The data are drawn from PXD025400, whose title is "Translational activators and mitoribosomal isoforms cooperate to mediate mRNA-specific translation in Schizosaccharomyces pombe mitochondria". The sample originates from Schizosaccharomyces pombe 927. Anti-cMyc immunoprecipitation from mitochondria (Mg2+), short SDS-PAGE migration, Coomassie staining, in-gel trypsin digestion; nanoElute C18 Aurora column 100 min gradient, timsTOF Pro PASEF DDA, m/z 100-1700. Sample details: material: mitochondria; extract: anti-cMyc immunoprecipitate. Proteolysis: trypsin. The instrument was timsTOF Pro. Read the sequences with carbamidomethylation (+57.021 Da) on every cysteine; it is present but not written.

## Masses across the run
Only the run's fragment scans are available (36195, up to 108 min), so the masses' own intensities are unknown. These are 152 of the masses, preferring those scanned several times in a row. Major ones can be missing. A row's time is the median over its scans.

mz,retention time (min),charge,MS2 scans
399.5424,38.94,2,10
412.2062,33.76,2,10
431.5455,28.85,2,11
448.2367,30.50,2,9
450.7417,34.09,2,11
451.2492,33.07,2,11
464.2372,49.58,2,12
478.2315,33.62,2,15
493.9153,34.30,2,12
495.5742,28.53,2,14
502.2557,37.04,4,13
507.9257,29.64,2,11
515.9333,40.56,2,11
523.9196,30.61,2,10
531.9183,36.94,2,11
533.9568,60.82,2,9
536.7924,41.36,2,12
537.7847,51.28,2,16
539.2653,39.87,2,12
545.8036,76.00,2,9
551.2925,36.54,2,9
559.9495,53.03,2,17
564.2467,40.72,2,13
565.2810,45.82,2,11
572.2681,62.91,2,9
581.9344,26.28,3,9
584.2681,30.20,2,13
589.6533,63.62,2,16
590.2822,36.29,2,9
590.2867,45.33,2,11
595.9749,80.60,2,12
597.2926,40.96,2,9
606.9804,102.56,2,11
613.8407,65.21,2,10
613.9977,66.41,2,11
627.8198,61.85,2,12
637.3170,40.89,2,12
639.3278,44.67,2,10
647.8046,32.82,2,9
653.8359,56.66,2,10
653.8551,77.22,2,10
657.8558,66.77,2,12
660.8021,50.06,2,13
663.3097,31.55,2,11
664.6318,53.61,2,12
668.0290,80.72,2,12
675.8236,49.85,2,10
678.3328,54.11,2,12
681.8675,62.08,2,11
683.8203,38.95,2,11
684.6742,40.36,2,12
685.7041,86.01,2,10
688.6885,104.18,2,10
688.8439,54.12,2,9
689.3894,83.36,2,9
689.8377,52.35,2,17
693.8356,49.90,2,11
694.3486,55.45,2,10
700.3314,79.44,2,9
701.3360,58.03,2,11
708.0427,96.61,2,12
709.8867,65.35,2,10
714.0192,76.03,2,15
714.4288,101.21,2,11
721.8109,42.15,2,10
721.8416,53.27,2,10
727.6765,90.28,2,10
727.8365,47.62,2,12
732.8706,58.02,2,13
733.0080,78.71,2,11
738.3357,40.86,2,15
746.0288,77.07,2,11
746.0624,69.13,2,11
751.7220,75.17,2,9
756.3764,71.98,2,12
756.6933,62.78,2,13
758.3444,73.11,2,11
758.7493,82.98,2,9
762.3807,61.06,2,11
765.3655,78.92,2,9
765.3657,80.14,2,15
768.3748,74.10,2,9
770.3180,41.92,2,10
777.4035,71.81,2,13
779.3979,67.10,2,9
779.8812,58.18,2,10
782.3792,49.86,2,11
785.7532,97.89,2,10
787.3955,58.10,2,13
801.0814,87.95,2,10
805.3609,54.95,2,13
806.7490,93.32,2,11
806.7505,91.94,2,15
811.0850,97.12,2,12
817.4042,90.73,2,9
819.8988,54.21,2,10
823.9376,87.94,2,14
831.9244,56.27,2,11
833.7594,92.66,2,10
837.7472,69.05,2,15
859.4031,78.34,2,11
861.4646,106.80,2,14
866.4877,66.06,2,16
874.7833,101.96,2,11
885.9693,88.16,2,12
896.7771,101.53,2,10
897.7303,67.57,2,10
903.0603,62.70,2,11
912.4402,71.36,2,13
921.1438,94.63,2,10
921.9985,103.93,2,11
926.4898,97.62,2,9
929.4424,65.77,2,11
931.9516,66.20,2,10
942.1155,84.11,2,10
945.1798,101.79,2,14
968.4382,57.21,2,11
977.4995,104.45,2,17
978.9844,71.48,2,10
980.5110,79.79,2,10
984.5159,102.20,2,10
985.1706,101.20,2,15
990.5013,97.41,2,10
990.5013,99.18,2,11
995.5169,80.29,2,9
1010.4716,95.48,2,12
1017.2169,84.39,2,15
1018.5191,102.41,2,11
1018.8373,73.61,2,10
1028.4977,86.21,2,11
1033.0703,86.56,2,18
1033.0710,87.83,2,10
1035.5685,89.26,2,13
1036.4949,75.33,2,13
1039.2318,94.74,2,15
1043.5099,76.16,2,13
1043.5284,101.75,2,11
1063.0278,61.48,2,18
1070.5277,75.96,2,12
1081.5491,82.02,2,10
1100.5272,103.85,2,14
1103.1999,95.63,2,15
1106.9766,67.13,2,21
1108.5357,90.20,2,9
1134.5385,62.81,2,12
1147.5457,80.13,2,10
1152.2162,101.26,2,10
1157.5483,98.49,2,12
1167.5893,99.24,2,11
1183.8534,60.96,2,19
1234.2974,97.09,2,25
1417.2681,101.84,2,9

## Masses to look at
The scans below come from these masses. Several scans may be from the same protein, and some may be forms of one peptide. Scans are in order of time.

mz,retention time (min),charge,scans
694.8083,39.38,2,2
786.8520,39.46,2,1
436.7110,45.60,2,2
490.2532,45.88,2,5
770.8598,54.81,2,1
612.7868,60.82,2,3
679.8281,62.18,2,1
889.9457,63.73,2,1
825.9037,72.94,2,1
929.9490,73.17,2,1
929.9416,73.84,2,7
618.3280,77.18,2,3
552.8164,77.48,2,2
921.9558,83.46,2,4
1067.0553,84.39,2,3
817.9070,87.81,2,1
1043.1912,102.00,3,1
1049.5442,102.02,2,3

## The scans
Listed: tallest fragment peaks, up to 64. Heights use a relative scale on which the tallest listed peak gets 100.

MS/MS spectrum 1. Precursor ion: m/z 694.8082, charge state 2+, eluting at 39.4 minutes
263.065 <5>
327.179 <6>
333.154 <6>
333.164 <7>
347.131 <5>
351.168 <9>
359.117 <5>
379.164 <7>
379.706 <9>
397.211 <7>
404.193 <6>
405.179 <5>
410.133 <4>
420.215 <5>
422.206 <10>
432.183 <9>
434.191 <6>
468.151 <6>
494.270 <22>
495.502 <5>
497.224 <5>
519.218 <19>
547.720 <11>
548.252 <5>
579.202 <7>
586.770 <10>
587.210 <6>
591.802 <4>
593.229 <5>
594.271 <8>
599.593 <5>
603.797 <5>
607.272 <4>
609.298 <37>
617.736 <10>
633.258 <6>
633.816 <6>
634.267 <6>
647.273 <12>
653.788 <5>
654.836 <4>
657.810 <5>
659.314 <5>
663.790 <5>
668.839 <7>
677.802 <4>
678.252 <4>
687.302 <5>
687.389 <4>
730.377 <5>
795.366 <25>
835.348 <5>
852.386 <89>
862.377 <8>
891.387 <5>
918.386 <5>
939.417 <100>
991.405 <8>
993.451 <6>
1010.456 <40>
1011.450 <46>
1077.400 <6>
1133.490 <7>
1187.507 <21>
Interpretation: GTGYASGGEDGYVR (prob. 90%)
What each peak is: 939.417 is y9, 852.386 is y8, 1010.456 is y10, 609.298 is y5, 795.366 is y7, 494.270 is y4, 519.218 is b6-H2O, 351.168 is a4, 432.183 is b5-H2O, 379.164 is b4, 633.258 is b8-H2O, 497.224 is y10-NH3++, 359.117 is GGED internal

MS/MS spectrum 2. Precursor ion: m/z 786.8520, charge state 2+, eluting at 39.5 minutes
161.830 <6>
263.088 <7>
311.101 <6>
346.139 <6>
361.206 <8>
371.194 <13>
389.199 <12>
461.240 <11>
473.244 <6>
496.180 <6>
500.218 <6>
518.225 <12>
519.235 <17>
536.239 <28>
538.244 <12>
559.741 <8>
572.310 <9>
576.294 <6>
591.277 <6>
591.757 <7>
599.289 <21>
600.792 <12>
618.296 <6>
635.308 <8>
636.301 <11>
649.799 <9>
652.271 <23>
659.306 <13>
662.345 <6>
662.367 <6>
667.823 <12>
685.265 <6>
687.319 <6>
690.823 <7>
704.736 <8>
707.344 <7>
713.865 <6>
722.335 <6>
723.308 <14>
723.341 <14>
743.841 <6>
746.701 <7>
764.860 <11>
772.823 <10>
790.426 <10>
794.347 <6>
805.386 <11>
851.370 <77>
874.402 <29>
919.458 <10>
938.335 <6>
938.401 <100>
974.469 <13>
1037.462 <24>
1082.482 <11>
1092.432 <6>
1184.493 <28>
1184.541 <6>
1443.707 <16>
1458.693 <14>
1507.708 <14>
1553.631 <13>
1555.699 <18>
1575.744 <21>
Interpretation: SSTLM[Oxidation]VSGAADNTM[Oxidation]R (prob. 99%)
What each peak is: 938.401 is y9, 851.370 is y8, 874.402 is y9-CH4SO, 1184.493 is y11, 536.239 is b5, 1037.462 is y10, 652.271 is y5, 519.235 is y10++, 723.308 is y6, 659.306 is y6-CH4SO, 371.194 is b4-H2O, 518.225 is b5-H2O, 389.199 is b4, 461.240 is TLM[Oxidation]V internal, 635.308 is b6, 361.206 is a4, 690.823 is y13-H2O++, 473.244 is y4-CH4SO, 794.347 is y7, 722.335 is b7

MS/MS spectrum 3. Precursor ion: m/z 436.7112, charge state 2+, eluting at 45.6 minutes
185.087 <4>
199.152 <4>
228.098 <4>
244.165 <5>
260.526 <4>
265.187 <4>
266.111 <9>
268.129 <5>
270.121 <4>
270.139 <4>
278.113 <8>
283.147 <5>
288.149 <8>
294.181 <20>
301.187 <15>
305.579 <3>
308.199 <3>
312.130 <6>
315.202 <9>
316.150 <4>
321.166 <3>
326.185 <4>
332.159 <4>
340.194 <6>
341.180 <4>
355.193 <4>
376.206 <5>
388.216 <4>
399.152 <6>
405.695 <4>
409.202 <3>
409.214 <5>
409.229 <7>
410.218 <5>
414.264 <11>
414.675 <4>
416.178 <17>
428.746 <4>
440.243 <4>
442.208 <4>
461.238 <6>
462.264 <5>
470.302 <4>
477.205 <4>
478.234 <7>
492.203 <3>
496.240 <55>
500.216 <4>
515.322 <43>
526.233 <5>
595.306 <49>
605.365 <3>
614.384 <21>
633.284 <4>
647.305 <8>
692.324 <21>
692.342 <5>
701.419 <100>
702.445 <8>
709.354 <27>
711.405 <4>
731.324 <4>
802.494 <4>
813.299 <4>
Interpretation: YNVSDFK (prob. 99%)
What each peak is: 496.240 is y4, 595.306 is y5, 709.354 is y6, 692.324 is y6-NH3, 294.181 is y2, 416.178 is NVSD internal, 278.113 is b2, 478.234 is y4-H2O, 409.214 is y3
Likely co-fragmented peptide: AVSVTLGPK (2+), giving 244.165 is y2, 301.187 is y3, 515.322 is y5, 614.384 is y6, 701.419 is y7

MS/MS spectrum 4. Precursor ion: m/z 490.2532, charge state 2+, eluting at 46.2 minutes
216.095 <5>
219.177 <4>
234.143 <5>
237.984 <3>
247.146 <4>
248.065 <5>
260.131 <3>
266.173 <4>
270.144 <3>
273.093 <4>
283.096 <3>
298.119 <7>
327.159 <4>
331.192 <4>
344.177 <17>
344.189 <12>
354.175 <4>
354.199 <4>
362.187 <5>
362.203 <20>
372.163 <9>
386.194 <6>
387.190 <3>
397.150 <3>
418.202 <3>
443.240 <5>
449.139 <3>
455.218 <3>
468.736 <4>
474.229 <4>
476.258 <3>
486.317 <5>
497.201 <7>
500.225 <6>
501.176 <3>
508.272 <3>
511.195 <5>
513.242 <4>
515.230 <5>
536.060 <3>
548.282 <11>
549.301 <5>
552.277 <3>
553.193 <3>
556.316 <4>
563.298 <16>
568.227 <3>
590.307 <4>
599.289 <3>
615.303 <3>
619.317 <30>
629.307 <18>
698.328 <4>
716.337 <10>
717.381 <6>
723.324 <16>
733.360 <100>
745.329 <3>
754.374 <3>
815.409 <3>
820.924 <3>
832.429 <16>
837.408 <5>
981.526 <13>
Interpretation: FVNAWQSK (prob. 99%)
What each peak is: 733.360 is y6, 619.317 is y5, 362.203 is y3, 832.429 is y7, 344.189 is y3-H2O, 548.282 is y4, 716.337 is y6-NH3, 372.163 is NAW internal, 500.225 is NAWQ internal, 234.143 is y2, 247.146 is b2, 815.409 is y7-NH3

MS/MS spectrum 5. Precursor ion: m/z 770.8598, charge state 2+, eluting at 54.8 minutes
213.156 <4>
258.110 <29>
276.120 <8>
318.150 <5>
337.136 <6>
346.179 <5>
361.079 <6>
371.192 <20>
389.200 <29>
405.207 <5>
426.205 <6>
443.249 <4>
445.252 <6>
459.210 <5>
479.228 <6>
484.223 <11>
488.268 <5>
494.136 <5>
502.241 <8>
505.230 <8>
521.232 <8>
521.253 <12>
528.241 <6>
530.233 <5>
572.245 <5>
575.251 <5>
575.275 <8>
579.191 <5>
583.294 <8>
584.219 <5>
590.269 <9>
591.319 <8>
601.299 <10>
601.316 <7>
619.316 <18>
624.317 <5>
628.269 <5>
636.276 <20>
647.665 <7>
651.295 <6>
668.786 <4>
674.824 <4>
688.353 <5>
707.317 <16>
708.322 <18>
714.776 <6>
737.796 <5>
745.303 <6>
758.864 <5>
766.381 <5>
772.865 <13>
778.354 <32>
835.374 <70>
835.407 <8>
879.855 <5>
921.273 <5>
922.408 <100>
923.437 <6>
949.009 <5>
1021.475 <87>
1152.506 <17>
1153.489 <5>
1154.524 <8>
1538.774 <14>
Interpretation: SSTLMVSGAADNTMR (prob. 99%)
What each peak is: 922.408 is y9, 1021.475 is y10, 835.374 is y8, 778.354 is y7, 389.200 is b4, 258.110 is b3-H2O, 371.192 is b4-H2O, 636.276 is y5, 619.316 is b6, 1152.506 is y11, 707.317 is y6, 521.253 is y4, 601.299 is b6-H2O, 276.120 is b3, 502.241 is b5-H2O, 591.319 is a6, 445.252 is TLMV internal, 346.179 is TLM internal, 318.150 is MVS internal, 674.824 is y13-H2O++

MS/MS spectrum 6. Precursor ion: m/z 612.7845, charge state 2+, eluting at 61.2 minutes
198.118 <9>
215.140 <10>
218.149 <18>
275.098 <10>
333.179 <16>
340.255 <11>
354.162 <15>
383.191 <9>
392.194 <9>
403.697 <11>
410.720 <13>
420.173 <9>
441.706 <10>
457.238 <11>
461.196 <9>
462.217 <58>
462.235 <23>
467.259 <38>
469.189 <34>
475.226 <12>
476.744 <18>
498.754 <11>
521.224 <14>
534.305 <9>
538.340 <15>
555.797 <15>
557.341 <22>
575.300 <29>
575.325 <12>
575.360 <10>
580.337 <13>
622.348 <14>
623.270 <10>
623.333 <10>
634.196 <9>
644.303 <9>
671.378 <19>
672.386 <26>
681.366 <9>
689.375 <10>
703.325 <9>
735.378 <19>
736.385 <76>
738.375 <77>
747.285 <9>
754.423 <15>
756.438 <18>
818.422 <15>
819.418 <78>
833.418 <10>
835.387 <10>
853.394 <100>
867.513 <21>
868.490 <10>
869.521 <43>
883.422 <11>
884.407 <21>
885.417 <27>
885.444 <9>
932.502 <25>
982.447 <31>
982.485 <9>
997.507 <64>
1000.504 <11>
Interpretation: ELEDYIEDAK (prob. 99%)
What each peak is: 853.394 is y7, 738.375 is y6, 462.217 is y4, 469.189 is b4-H2O, 982.447 is y8, 575.300 is y5, 218.149 is y2, 333.179 is y3, 354.162 is b3-H2O, 521.224 is LEDY internal, 835.387 is y7-H2O, 215.140 is a2

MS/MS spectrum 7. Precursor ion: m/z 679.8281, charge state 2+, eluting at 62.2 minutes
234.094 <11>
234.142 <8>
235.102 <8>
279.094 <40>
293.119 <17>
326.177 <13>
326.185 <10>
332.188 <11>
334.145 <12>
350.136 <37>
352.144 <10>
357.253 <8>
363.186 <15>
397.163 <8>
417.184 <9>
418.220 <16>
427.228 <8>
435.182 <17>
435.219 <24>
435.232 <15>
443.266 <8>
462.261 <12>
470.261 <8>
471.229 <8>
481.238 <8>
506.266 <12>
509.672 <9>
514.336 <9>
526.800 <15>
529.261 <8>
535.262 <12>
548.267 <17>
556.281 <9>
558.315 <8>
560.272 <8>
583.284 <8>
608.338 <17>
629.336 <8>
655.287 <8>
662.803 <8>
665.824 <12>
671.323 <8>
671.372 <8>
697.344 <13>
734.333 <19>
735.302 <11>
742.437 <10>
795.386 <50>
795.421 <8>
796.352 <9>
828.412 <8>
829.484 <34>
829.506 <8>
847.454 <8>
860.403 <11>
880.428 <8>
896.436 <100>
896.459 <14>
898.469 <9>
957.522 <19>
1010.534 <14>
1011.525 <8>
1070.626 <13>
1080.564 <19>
Interpretation: YDAITGEFVESK (prob. 99%)
What each peak is: 896.436 is y8, 795.386 is y7, 279.094 is b2, 350.136 is b3, 1080.564 is y10, 363.186 is y3, 462.261 is y4, 234.142 is y2, 671.323 is prec-NH3++

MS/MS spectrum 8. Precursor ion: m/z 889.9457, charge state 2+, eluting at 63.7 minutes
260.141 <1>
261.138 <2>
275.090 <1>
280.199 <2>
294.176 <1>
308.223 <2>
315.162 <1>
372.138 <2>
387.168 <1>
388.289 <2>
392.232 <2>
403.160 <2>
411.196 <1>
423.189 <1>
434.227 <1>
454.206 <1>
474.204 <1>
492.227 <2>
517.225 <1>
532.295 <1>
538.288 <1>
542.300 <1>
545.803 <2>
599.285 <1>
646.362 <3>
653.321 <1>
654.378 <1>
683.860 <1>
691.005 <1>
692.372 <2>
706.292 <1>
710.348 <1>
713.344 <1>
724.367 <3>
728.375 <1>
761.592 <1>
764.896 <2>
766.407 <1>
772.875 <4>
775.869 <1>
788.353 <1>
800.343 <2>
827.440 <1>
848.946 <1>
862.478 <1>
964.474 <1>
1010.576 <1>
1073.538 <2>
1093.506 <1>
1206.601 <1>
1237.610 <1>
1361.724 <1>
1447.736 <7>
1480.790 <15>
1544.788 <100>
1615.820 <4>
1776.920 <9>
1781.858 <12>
Interpretation: YAPPLTEDM[Oxidation]LDELKK (prob. 90%)
What each peak is: 1544.788 is y13, 1480.790 is y13-CH4SO, 1447.736 is y12, 1615.820 is y14, 724.367 is y12++, 388.289 is y3, 692.372 is y12-CH4SO++, 538.288 is PPLTE internal, 411.196 is b4-H2O, 542.300 is b5, 1237.610 is y10

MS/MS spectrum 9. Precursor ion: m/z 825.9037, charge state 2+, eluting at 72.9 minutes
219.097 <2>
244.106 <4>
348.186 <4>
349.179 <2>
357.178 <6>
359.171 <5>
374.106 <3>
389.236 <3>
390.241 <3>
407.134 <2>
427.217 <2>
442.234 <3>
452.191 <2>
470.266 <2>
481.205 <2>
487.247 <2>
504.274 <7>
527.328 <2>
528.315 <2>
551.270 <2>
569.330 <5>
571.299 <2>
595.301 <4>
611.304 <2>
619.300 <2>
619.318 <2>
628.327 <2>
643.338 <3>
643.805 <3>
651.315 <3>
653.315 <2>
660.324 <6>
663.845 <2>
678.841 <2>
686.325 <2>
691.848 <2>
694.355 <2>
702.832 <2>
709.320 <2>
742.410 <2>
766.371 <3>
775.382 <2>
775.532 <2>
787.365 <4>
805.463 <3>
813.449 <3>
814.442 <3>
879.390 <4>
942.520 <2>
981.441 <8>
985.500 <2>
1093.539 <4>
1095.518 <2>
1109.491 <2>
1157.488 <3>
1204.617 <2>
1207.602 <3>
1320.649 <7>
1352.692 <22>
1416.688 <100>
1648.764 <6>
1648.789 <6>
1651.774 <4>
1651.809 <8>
Interpretation: YAPPLTEDM[Oxidation]LDELK (prob. 85%)
What each peak is: 1416.688 is y12, 1352.692 is y12-CH4SO, 504.274 is y4, 660.324 is y11++, 879.390 is y7, 643.338 is b6, 651.315 is y11-H2O++, 389.236 is y3, 1109.491 is y9, 487.247 is y4-NH3

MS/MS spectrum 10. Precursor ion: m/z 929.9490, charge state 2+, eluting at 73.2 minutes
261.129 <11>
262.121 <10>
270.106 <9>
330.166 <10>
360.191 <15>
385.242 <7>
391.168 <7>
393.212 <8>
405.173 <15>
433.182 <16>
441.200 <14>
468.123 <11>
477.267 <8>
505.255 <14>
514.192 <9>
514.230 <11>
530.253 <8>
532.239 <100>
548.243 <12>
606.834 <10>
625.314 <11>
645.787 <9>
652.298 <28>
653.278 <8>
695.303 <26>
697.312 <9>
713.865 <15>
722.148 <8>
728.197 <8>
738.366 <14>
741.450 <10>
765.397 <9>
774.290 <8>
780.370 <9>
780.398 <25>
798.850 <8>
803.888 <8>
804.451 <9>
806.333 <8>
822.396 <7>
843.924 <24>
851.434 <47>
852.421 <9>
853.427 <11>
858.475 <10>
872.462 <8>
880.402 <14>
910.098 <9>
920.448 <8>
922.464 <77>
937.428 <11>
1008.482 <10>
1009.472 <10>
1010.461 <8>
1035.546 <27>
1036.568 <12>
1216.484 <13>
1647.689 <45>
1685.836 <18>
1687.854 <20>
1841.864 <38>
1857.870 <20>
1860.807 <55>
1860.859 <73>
Interpretation: GDPYVYEIAATSQAVM[Oxidation]K (prob. 99%)
What each peak is: 532.239 is b5, 922.464 is y9, 851.434 is y8, 652.298 is PYVYE internal, 1035.546 is y10, 695.303 is b6, 780.398 is y7, 843.924 is y15++, 360.191 is PYV internal, 713.865 is y13++, 514.230 is b5-H2O, 937.428 is b8, 270.106 is b3, 393.212 is y3, 806.333 is b7-H2O

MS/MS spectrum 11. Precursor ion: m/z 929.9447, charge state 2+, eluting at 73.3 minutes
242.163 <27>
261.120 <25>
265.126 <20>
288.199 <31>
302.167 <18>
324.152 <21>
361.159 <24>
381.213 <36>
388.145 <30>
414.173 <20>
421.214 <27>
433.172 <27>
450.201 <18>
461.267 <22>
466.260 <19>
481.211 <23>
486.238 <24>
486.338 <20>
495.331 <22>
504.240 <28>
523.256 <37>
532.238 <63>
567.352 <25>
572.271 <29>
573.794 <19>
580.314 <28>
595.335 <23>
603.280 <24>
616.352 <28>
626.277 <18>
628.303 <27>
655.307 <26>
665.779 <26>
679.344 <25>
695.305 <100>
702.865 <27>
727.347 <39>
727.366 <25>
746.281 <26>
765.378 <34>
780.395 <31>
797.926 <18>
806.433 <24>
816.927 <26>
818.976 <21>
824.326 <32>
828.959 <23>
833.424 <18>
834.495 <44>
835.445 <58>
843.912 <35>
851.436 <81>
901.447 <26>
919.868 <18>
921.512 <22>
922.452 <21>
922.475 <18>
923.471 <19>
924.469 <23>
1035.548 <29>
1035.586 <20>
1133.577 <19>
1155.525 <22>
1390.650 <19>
Same precursor as scan 10 and at about the same time. Shared peaks include that scan's b5, b6, y7, y8, y9, y10 and y15++.
Interpretation: GDPYVYEIAATSQAVM[Oxidation]K (prob. 99%)
What each peak is: 695.305 is b6, 851.436 is y8, 532.238 is b5, 523.256 is PYVY internal, 843.912 is y15++, 765.378 is PYVYEI internal, 780.395 is y7, 1035.548 is y10, 433.172 is b4, 901.447 is y16++, 679.344 is y6, 924.469 is y9 2nd isotope, 923.471 is y9 isotope, 573.794 is y11-H2O++, 833.424 is y8-H2O, 922.475 is y9

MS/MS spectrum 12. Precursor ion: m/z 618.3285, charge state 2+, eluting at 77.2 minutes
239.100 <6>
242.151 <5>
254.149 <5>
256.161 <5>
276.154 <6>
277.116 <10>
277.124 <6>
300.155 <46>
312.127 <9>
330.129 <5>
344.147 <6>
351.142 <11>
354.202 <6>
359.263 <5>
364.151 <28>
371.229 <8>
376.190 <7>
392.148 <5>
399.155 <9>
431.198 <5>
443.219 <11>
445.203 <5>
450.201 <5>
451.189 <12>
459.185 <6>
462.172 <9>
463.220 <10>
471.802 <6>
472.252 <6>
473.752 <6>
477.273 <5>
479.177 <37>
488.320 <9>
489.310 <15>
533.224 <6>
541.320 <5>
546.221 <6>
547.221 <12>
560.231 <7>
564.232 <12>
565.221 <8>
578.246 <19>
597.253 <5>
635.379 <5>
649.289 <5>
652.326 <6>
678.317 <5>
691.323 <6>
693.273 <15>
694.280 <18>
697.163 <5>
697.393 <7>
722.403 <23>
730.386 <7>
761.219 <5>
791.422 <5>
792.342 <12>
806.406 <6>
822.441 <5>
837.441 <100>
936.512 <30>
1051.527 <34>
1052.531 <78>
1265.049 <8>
Interpretation: AIDVDSFEVIK (prob. 99%)
What each peak is: 837.441 is y7, 300.155 is b3, 479.177 is DSFE internal, 1051.527 is y9, 936.512 is y8, 364.151 is SFE internal, 722.403 is y6, 463.220 is SFEV internal, 359.263 is y3, 330.129 is DVD internal, 635.379 is y5

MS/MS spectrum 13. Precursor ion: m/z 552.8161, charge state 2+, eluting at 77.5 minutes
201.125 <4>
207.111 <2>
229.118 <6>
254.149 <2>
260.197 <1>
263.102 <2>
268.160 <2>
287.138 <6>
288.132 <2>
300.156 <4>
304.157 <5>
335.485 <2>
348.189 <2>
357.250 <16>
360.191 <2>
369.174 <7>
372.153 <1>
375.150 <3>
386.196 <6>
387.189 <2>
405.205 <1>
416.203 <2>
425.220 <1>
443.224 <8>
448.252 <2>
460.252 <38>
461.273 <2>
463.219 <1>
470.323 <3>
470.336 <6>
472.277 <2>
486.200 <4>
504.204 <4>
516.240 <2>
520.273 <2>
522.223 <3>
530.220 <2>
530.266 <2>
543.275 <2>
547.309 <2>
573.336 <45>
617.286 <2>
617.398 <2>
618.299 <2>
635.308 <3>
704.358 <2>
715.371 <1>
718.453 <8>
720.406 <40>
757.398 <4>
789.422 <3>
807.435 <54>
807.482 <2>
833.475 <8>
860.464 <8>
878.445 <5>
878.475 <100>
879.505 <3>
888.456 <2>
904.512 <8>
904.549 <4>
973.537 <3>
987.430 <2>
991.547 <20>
Interpretation: ISADTFLPLK (prob. 99%)
What each peak is: 991.547 is y9, 357.250 is y3, 833.475 is y7, 718.453 is y6, 904.512 is y8, 369.174 is b4-H2O, 470.336 is y4, 201.125 is b2, 635.308 is b6, 973.537 is y9-H2O, 617.286 is b6-H2O, 254.149 is b3-H2O, 387.189 is b4, 617.398 is y5, 260.197 is y2

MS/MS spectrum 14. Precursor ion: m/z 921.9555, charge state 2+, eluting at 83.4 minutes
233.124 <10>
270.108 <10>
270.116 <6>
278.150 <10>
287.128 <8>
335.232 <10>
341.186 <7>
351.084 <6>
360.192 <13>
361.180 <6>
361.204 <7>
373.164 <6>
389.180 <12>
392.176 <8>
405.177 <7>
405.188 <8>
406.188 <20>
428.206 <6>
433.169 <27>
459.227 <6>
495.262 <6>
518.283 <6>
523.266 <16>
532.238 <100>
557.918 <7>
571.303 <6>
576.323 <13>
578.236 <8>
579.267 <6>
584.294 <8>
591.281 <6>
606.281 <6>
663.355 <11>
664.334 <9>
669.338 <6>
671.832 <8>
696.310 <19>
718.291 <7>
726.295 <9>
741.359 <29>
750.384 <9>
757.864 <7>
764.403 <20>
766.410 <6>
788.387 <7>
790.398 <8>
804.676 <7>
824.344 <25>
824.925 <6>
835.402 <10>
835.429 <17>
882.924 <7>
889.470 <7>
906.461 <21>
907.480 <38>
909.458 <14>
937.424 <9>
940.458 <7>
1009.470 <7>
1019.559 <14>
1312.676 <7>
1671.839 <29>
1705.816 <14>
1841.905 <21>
Against scan 11, this peptide measures about 15.98 Da lighter. Shared peaks include that scan's b4 and b5. Moved by the same mass: that scan's y6 to 663.355, y7 to 764.403, y10 to 1019.559.
Interpretation: GDPYVYEIAATSQAVMK (prob. 99%)
What each peak is: 532.238 is b5, 433.169 is b4, 824.344 is b7, 906.461 is y9, 764.403 is y7, 835.429 is y8, 1019.559 is y10, 360.192 is y3-NH3, 576.323 is y5, 663.355 is y6, 278.150 is y2, 270.108 is b3, 937.424 is b8, 405.177 is a4

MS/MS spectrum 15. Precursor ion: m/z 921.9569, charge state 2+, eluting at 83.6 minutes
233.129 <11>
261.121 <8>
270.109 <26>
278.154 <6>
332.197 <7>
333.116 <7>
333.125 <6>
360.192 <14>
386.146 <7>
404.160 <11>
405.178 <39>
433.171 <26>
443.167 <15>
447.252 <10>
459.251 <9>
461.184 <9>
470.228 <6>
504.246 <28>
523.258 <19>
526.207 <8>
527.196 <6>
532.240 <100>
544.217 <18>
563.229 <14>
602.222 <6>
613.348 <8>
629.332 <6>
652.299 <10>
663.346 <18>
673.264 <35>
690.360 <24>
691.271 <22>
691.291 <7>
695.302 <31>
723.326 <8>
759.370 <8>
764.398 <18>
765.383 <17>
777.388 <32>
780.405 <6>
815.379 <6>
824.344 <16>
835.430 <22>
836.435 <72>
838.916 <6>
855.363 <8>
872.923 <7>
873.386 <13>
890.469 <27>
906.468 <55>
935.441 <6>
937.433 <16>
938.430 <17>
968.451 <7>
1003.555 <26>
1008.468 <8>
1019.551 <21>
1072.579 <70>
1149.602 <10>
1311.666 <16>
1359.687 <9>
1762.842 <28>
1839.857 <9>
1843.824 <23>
Same precursor as scan 14 and at about the same time. Shared peaks include scan 14's b7, b8, y2, y6, y7, y8, y9 and y10.
Interpretation: GDPYVYEIAATSQAVMK (prob. 99%)
What each peak is: 532.240 is b5, 906.468 is y9, 405.178 is a4, 695.302 is b6, 504.246 is a5, 433.171 is b4, 270.109 is b3, 835.430 is y8, 1019.551 is y10, 523.258 is PYVY internal, 663.346 is y6, 764.398 is y7, 938.430 is b8 isotope, 765.383 is PYVYEI internal, 824.344 is b7, 937.433 is b8, 1311.666 is y12, 360.192 is y3-NH3, 652.299 is PYVYE internal, 1008.468 is b9, 278.154 is y2

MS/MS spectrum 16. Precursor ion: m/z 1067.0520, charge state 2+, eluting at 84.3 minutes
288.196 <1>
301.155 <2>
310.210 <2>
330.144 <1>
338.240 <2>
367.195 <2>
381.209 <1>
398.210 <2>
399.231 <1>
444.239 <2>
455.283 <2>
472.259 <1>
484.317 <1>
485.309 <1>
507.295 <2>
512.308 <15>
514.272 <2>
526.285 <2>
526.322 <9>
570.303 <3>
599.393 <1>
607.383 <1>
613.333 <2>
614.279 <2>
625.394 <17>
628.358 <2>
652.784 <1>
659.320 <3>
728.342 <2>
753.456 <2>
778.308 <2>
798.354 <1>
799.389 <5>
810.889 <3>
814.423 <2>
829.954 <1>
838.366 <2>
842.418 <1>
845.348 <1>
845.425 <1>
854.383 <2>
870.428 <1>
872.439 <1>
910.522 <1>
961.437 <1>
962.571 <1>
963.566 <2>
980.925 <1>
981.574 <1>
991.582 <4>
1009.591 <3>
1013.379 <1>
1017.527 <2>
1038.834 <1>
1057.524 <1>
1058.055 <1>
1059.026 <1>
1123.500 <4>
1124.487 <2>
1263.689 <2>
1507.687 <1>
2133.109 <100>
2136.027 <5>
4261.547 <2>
Interpretation: VPISESDAAAETPLYVITTR (prob. 90%)
What each peak is: 2133.109 is prec, 799.389 is b8, 310.210 is b3, 526.285 is b5, 1263.689 is y11, 1017.527 is y19++, 728.342 is b7, 870.428 is b9, 962.571 is y8, 1058.055 is prec-H2O++
Likely co-fragmented peptide: VGILEIPSTVPSTPYSDNSR (2+), giving 512.308 is b5, 625.394 is b6, 838.366 is y7, 910.522 is b9, 1009.591 is b10, 1123.500 is y10

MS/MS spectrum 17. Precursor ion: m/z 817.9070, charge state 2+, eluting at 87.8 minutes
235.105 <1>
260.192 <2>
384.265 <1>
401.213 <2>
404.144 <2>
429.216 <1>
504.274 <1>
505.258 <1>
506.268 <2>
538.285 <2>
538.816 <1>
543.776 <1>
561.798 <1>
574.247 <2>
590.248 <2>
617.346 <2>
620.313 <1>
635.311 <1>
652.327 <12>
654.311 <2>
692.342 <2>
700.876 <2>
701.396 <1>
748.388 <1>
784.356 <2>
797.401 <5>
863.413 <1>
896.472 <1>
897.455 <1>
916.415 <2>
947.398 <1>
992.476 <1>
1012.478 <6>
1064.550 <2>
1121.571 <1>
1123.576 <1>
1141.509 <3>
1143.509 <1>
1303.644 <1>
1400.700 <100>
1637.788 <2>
Relative to scan 9, this peptide measures about 15.99 Da lighter. The peaks in common include that scan's y4. Shifted by that mass, divided by the ion's charge: that scan's y7 to 863.413, y11++ to 652.327, y12 to 1400.700.
Interpretation: YAPPLTEDMLDELK (prob. 99%)
What each peak is: 1400.700 is y12, 652.327 is y11++, 260.192 is y2, 692.342 is y12-NH3++, 538.285 is PPLTE internal, 617.346 is y5, 504.274 is y4, 235.105 is b2, 992.476 is y8, 748.388 is y6, 863.413 is y7, 429.216 is b4, 1303.644 is y11

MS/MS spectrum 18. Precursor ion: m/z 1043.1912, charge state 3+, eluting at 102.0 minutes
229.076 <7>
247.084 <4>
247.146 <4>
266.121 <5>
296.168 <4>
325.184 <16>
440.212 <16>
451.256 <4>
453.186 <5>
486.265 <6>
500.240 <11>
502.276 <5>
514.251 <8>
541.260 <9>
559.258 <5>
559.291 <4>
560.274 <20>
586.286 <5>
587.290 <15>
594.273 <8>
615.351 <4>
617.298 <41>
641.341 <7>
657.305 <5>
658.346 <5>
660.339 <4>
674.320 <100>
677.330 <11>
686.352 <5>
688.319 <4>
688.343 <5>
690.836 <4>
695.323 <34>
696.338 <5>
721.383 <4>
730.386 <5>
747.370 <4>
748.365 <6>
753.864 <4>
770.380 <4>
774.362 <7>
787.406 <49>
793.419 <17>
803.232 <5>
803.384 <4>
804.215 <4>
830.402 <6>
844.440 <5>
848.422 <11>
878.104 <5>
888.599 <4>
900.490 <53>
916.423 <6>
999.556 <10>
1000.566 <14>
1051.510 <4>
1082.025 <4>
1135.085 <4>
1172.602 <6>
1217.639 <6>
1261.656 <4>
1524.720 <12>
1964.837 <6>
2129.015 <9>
Interpretation: TYLTDTPLNTSSFTPVQDFVILGGGQEAR (prob. 90%)
What each peak is: 674.320 is y7, 900.490 is y9, 787.406 is y8, 617.298 is y6, 695.323 is b6, 560.274 is y5, 793.419 is y15++, 440.212 is PVQD internal, 325.184 is PLN internal, 1524.720 is b14-H2O, 999.556 is y10, 2129.015 is b19, 594.273 is b5, 774.362 is b7-H2O, 686.352 is y13-H2O++, 1261.656 is y12, 770.380 is y8-NH3, 247.146 is FV internal

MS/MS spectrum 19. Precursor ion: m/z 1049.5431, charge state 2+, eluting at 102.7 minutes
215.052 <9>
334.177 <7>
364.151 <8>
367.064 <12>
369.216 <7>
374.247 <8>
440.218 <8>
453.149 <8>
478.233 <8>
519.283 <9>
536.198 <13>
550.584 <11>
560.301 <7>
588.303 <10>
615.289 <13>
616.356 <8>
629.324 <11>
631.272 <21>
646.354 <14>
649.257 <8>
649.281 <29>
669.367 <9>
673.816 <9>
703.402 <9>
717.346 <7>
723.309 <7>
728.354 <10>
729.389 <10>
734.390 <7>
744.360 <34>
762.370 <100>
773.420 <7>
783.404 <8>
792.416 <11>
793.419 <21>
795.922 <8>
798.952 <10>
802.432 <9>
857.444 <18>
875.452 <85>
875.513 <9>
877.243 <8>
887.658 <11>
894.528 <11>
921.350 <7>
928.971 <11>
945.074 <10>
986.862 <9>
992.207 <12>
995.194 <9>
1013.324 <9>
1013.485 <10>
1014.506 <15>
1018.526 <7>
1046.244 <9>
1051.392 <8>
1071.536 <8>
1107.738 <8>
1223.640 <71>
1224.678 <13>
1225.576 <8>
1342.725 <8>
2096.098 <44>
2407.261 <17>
Interpretation: LFTDGDIIPLGYFQNSLGK (prob. 90%)
What each peak is: 762.370 is b7, 875.452 is b8, 1223.640 is y11, 744.360 is b7-H2O, 649.281 is b6, 793.419 is y7, 631.272 is b6-H2O, 857.444 is b8-H2O, 646.354 is y6, 629.324 is y6-NH3, 802.432 is y15-H2O++, 364.151 is FTD internal, 334.177 is LGY internal

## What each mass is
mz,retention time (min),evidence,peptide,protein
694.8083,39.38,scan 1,GTGYASGGEDGYVR,sum1
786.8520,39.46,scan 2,SSTLM[Oxidation]VSGAADNTM[Oxidation]R,sum1
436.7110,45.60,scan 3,YNVSDFK,spc2
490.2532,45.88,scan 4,FVNAWQSK,hem15
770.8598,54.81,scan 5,SSTLMVSGAADNTMR,sum1
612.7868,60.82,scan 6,ELEDYIEDAK,hem15
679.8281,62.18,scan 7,YDAITGEFVESK,sum1
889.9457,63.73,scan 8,YAPPLTEDM[Oxidation]LDELKK,hem15
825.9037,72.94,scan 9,YAPPLTEDM[Oxidation]LDELK,hem15
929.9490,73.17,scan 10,GDPYVYEIAATSQAVM[Oxidation]K,hem15
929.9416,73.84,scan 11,GDPYVYEIAATSQAVM[Oxidation]K,hem15
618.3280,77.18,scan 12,AIDVDSFEVIK,sum1
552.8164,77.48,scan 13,ISADTFLPLK,spc2
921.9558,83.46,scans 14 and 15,GDPYVYEIAATSQAVMK,hem15
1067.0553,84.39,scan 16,VPISESDAAAETPLYVITTR,sum1
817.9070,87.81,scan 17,YAPPLTEDMLDELK,hem15
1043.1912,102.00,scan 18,TYLTDTPLNTSSFTPVQDFVILGGGQEAR,sum1
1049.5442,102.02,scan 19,LFTDGDIIPLGYFQNSLGK,hem15

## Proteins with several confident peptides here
- Scans 1, 2, 5, 7, 12, 16 and 18: 6 peptides of Eukaryotic translation initiation factor 3 subunit I (sum1, P79083). These scans cover residues 63-77, 127-146, 174-185, 217-256 and 300-313 of its 328 residues.
- Scans 3 and 13: 2 peptides of Signal peptidase complex subunit 2 (spc2, Q9UTQ9). These scans cover residues 4-10 and 104-113 of its 167 residues.
- Scans 4, 6, 8, 9, 10, 11, 14, 15, 17 and 19: 6 peptides of Ferrochelatase, mitochondrial (hem15, O59786). These scans cover residues 95-113, 169-183, 277-293, 301-308 and 351-360 of its 423 residues.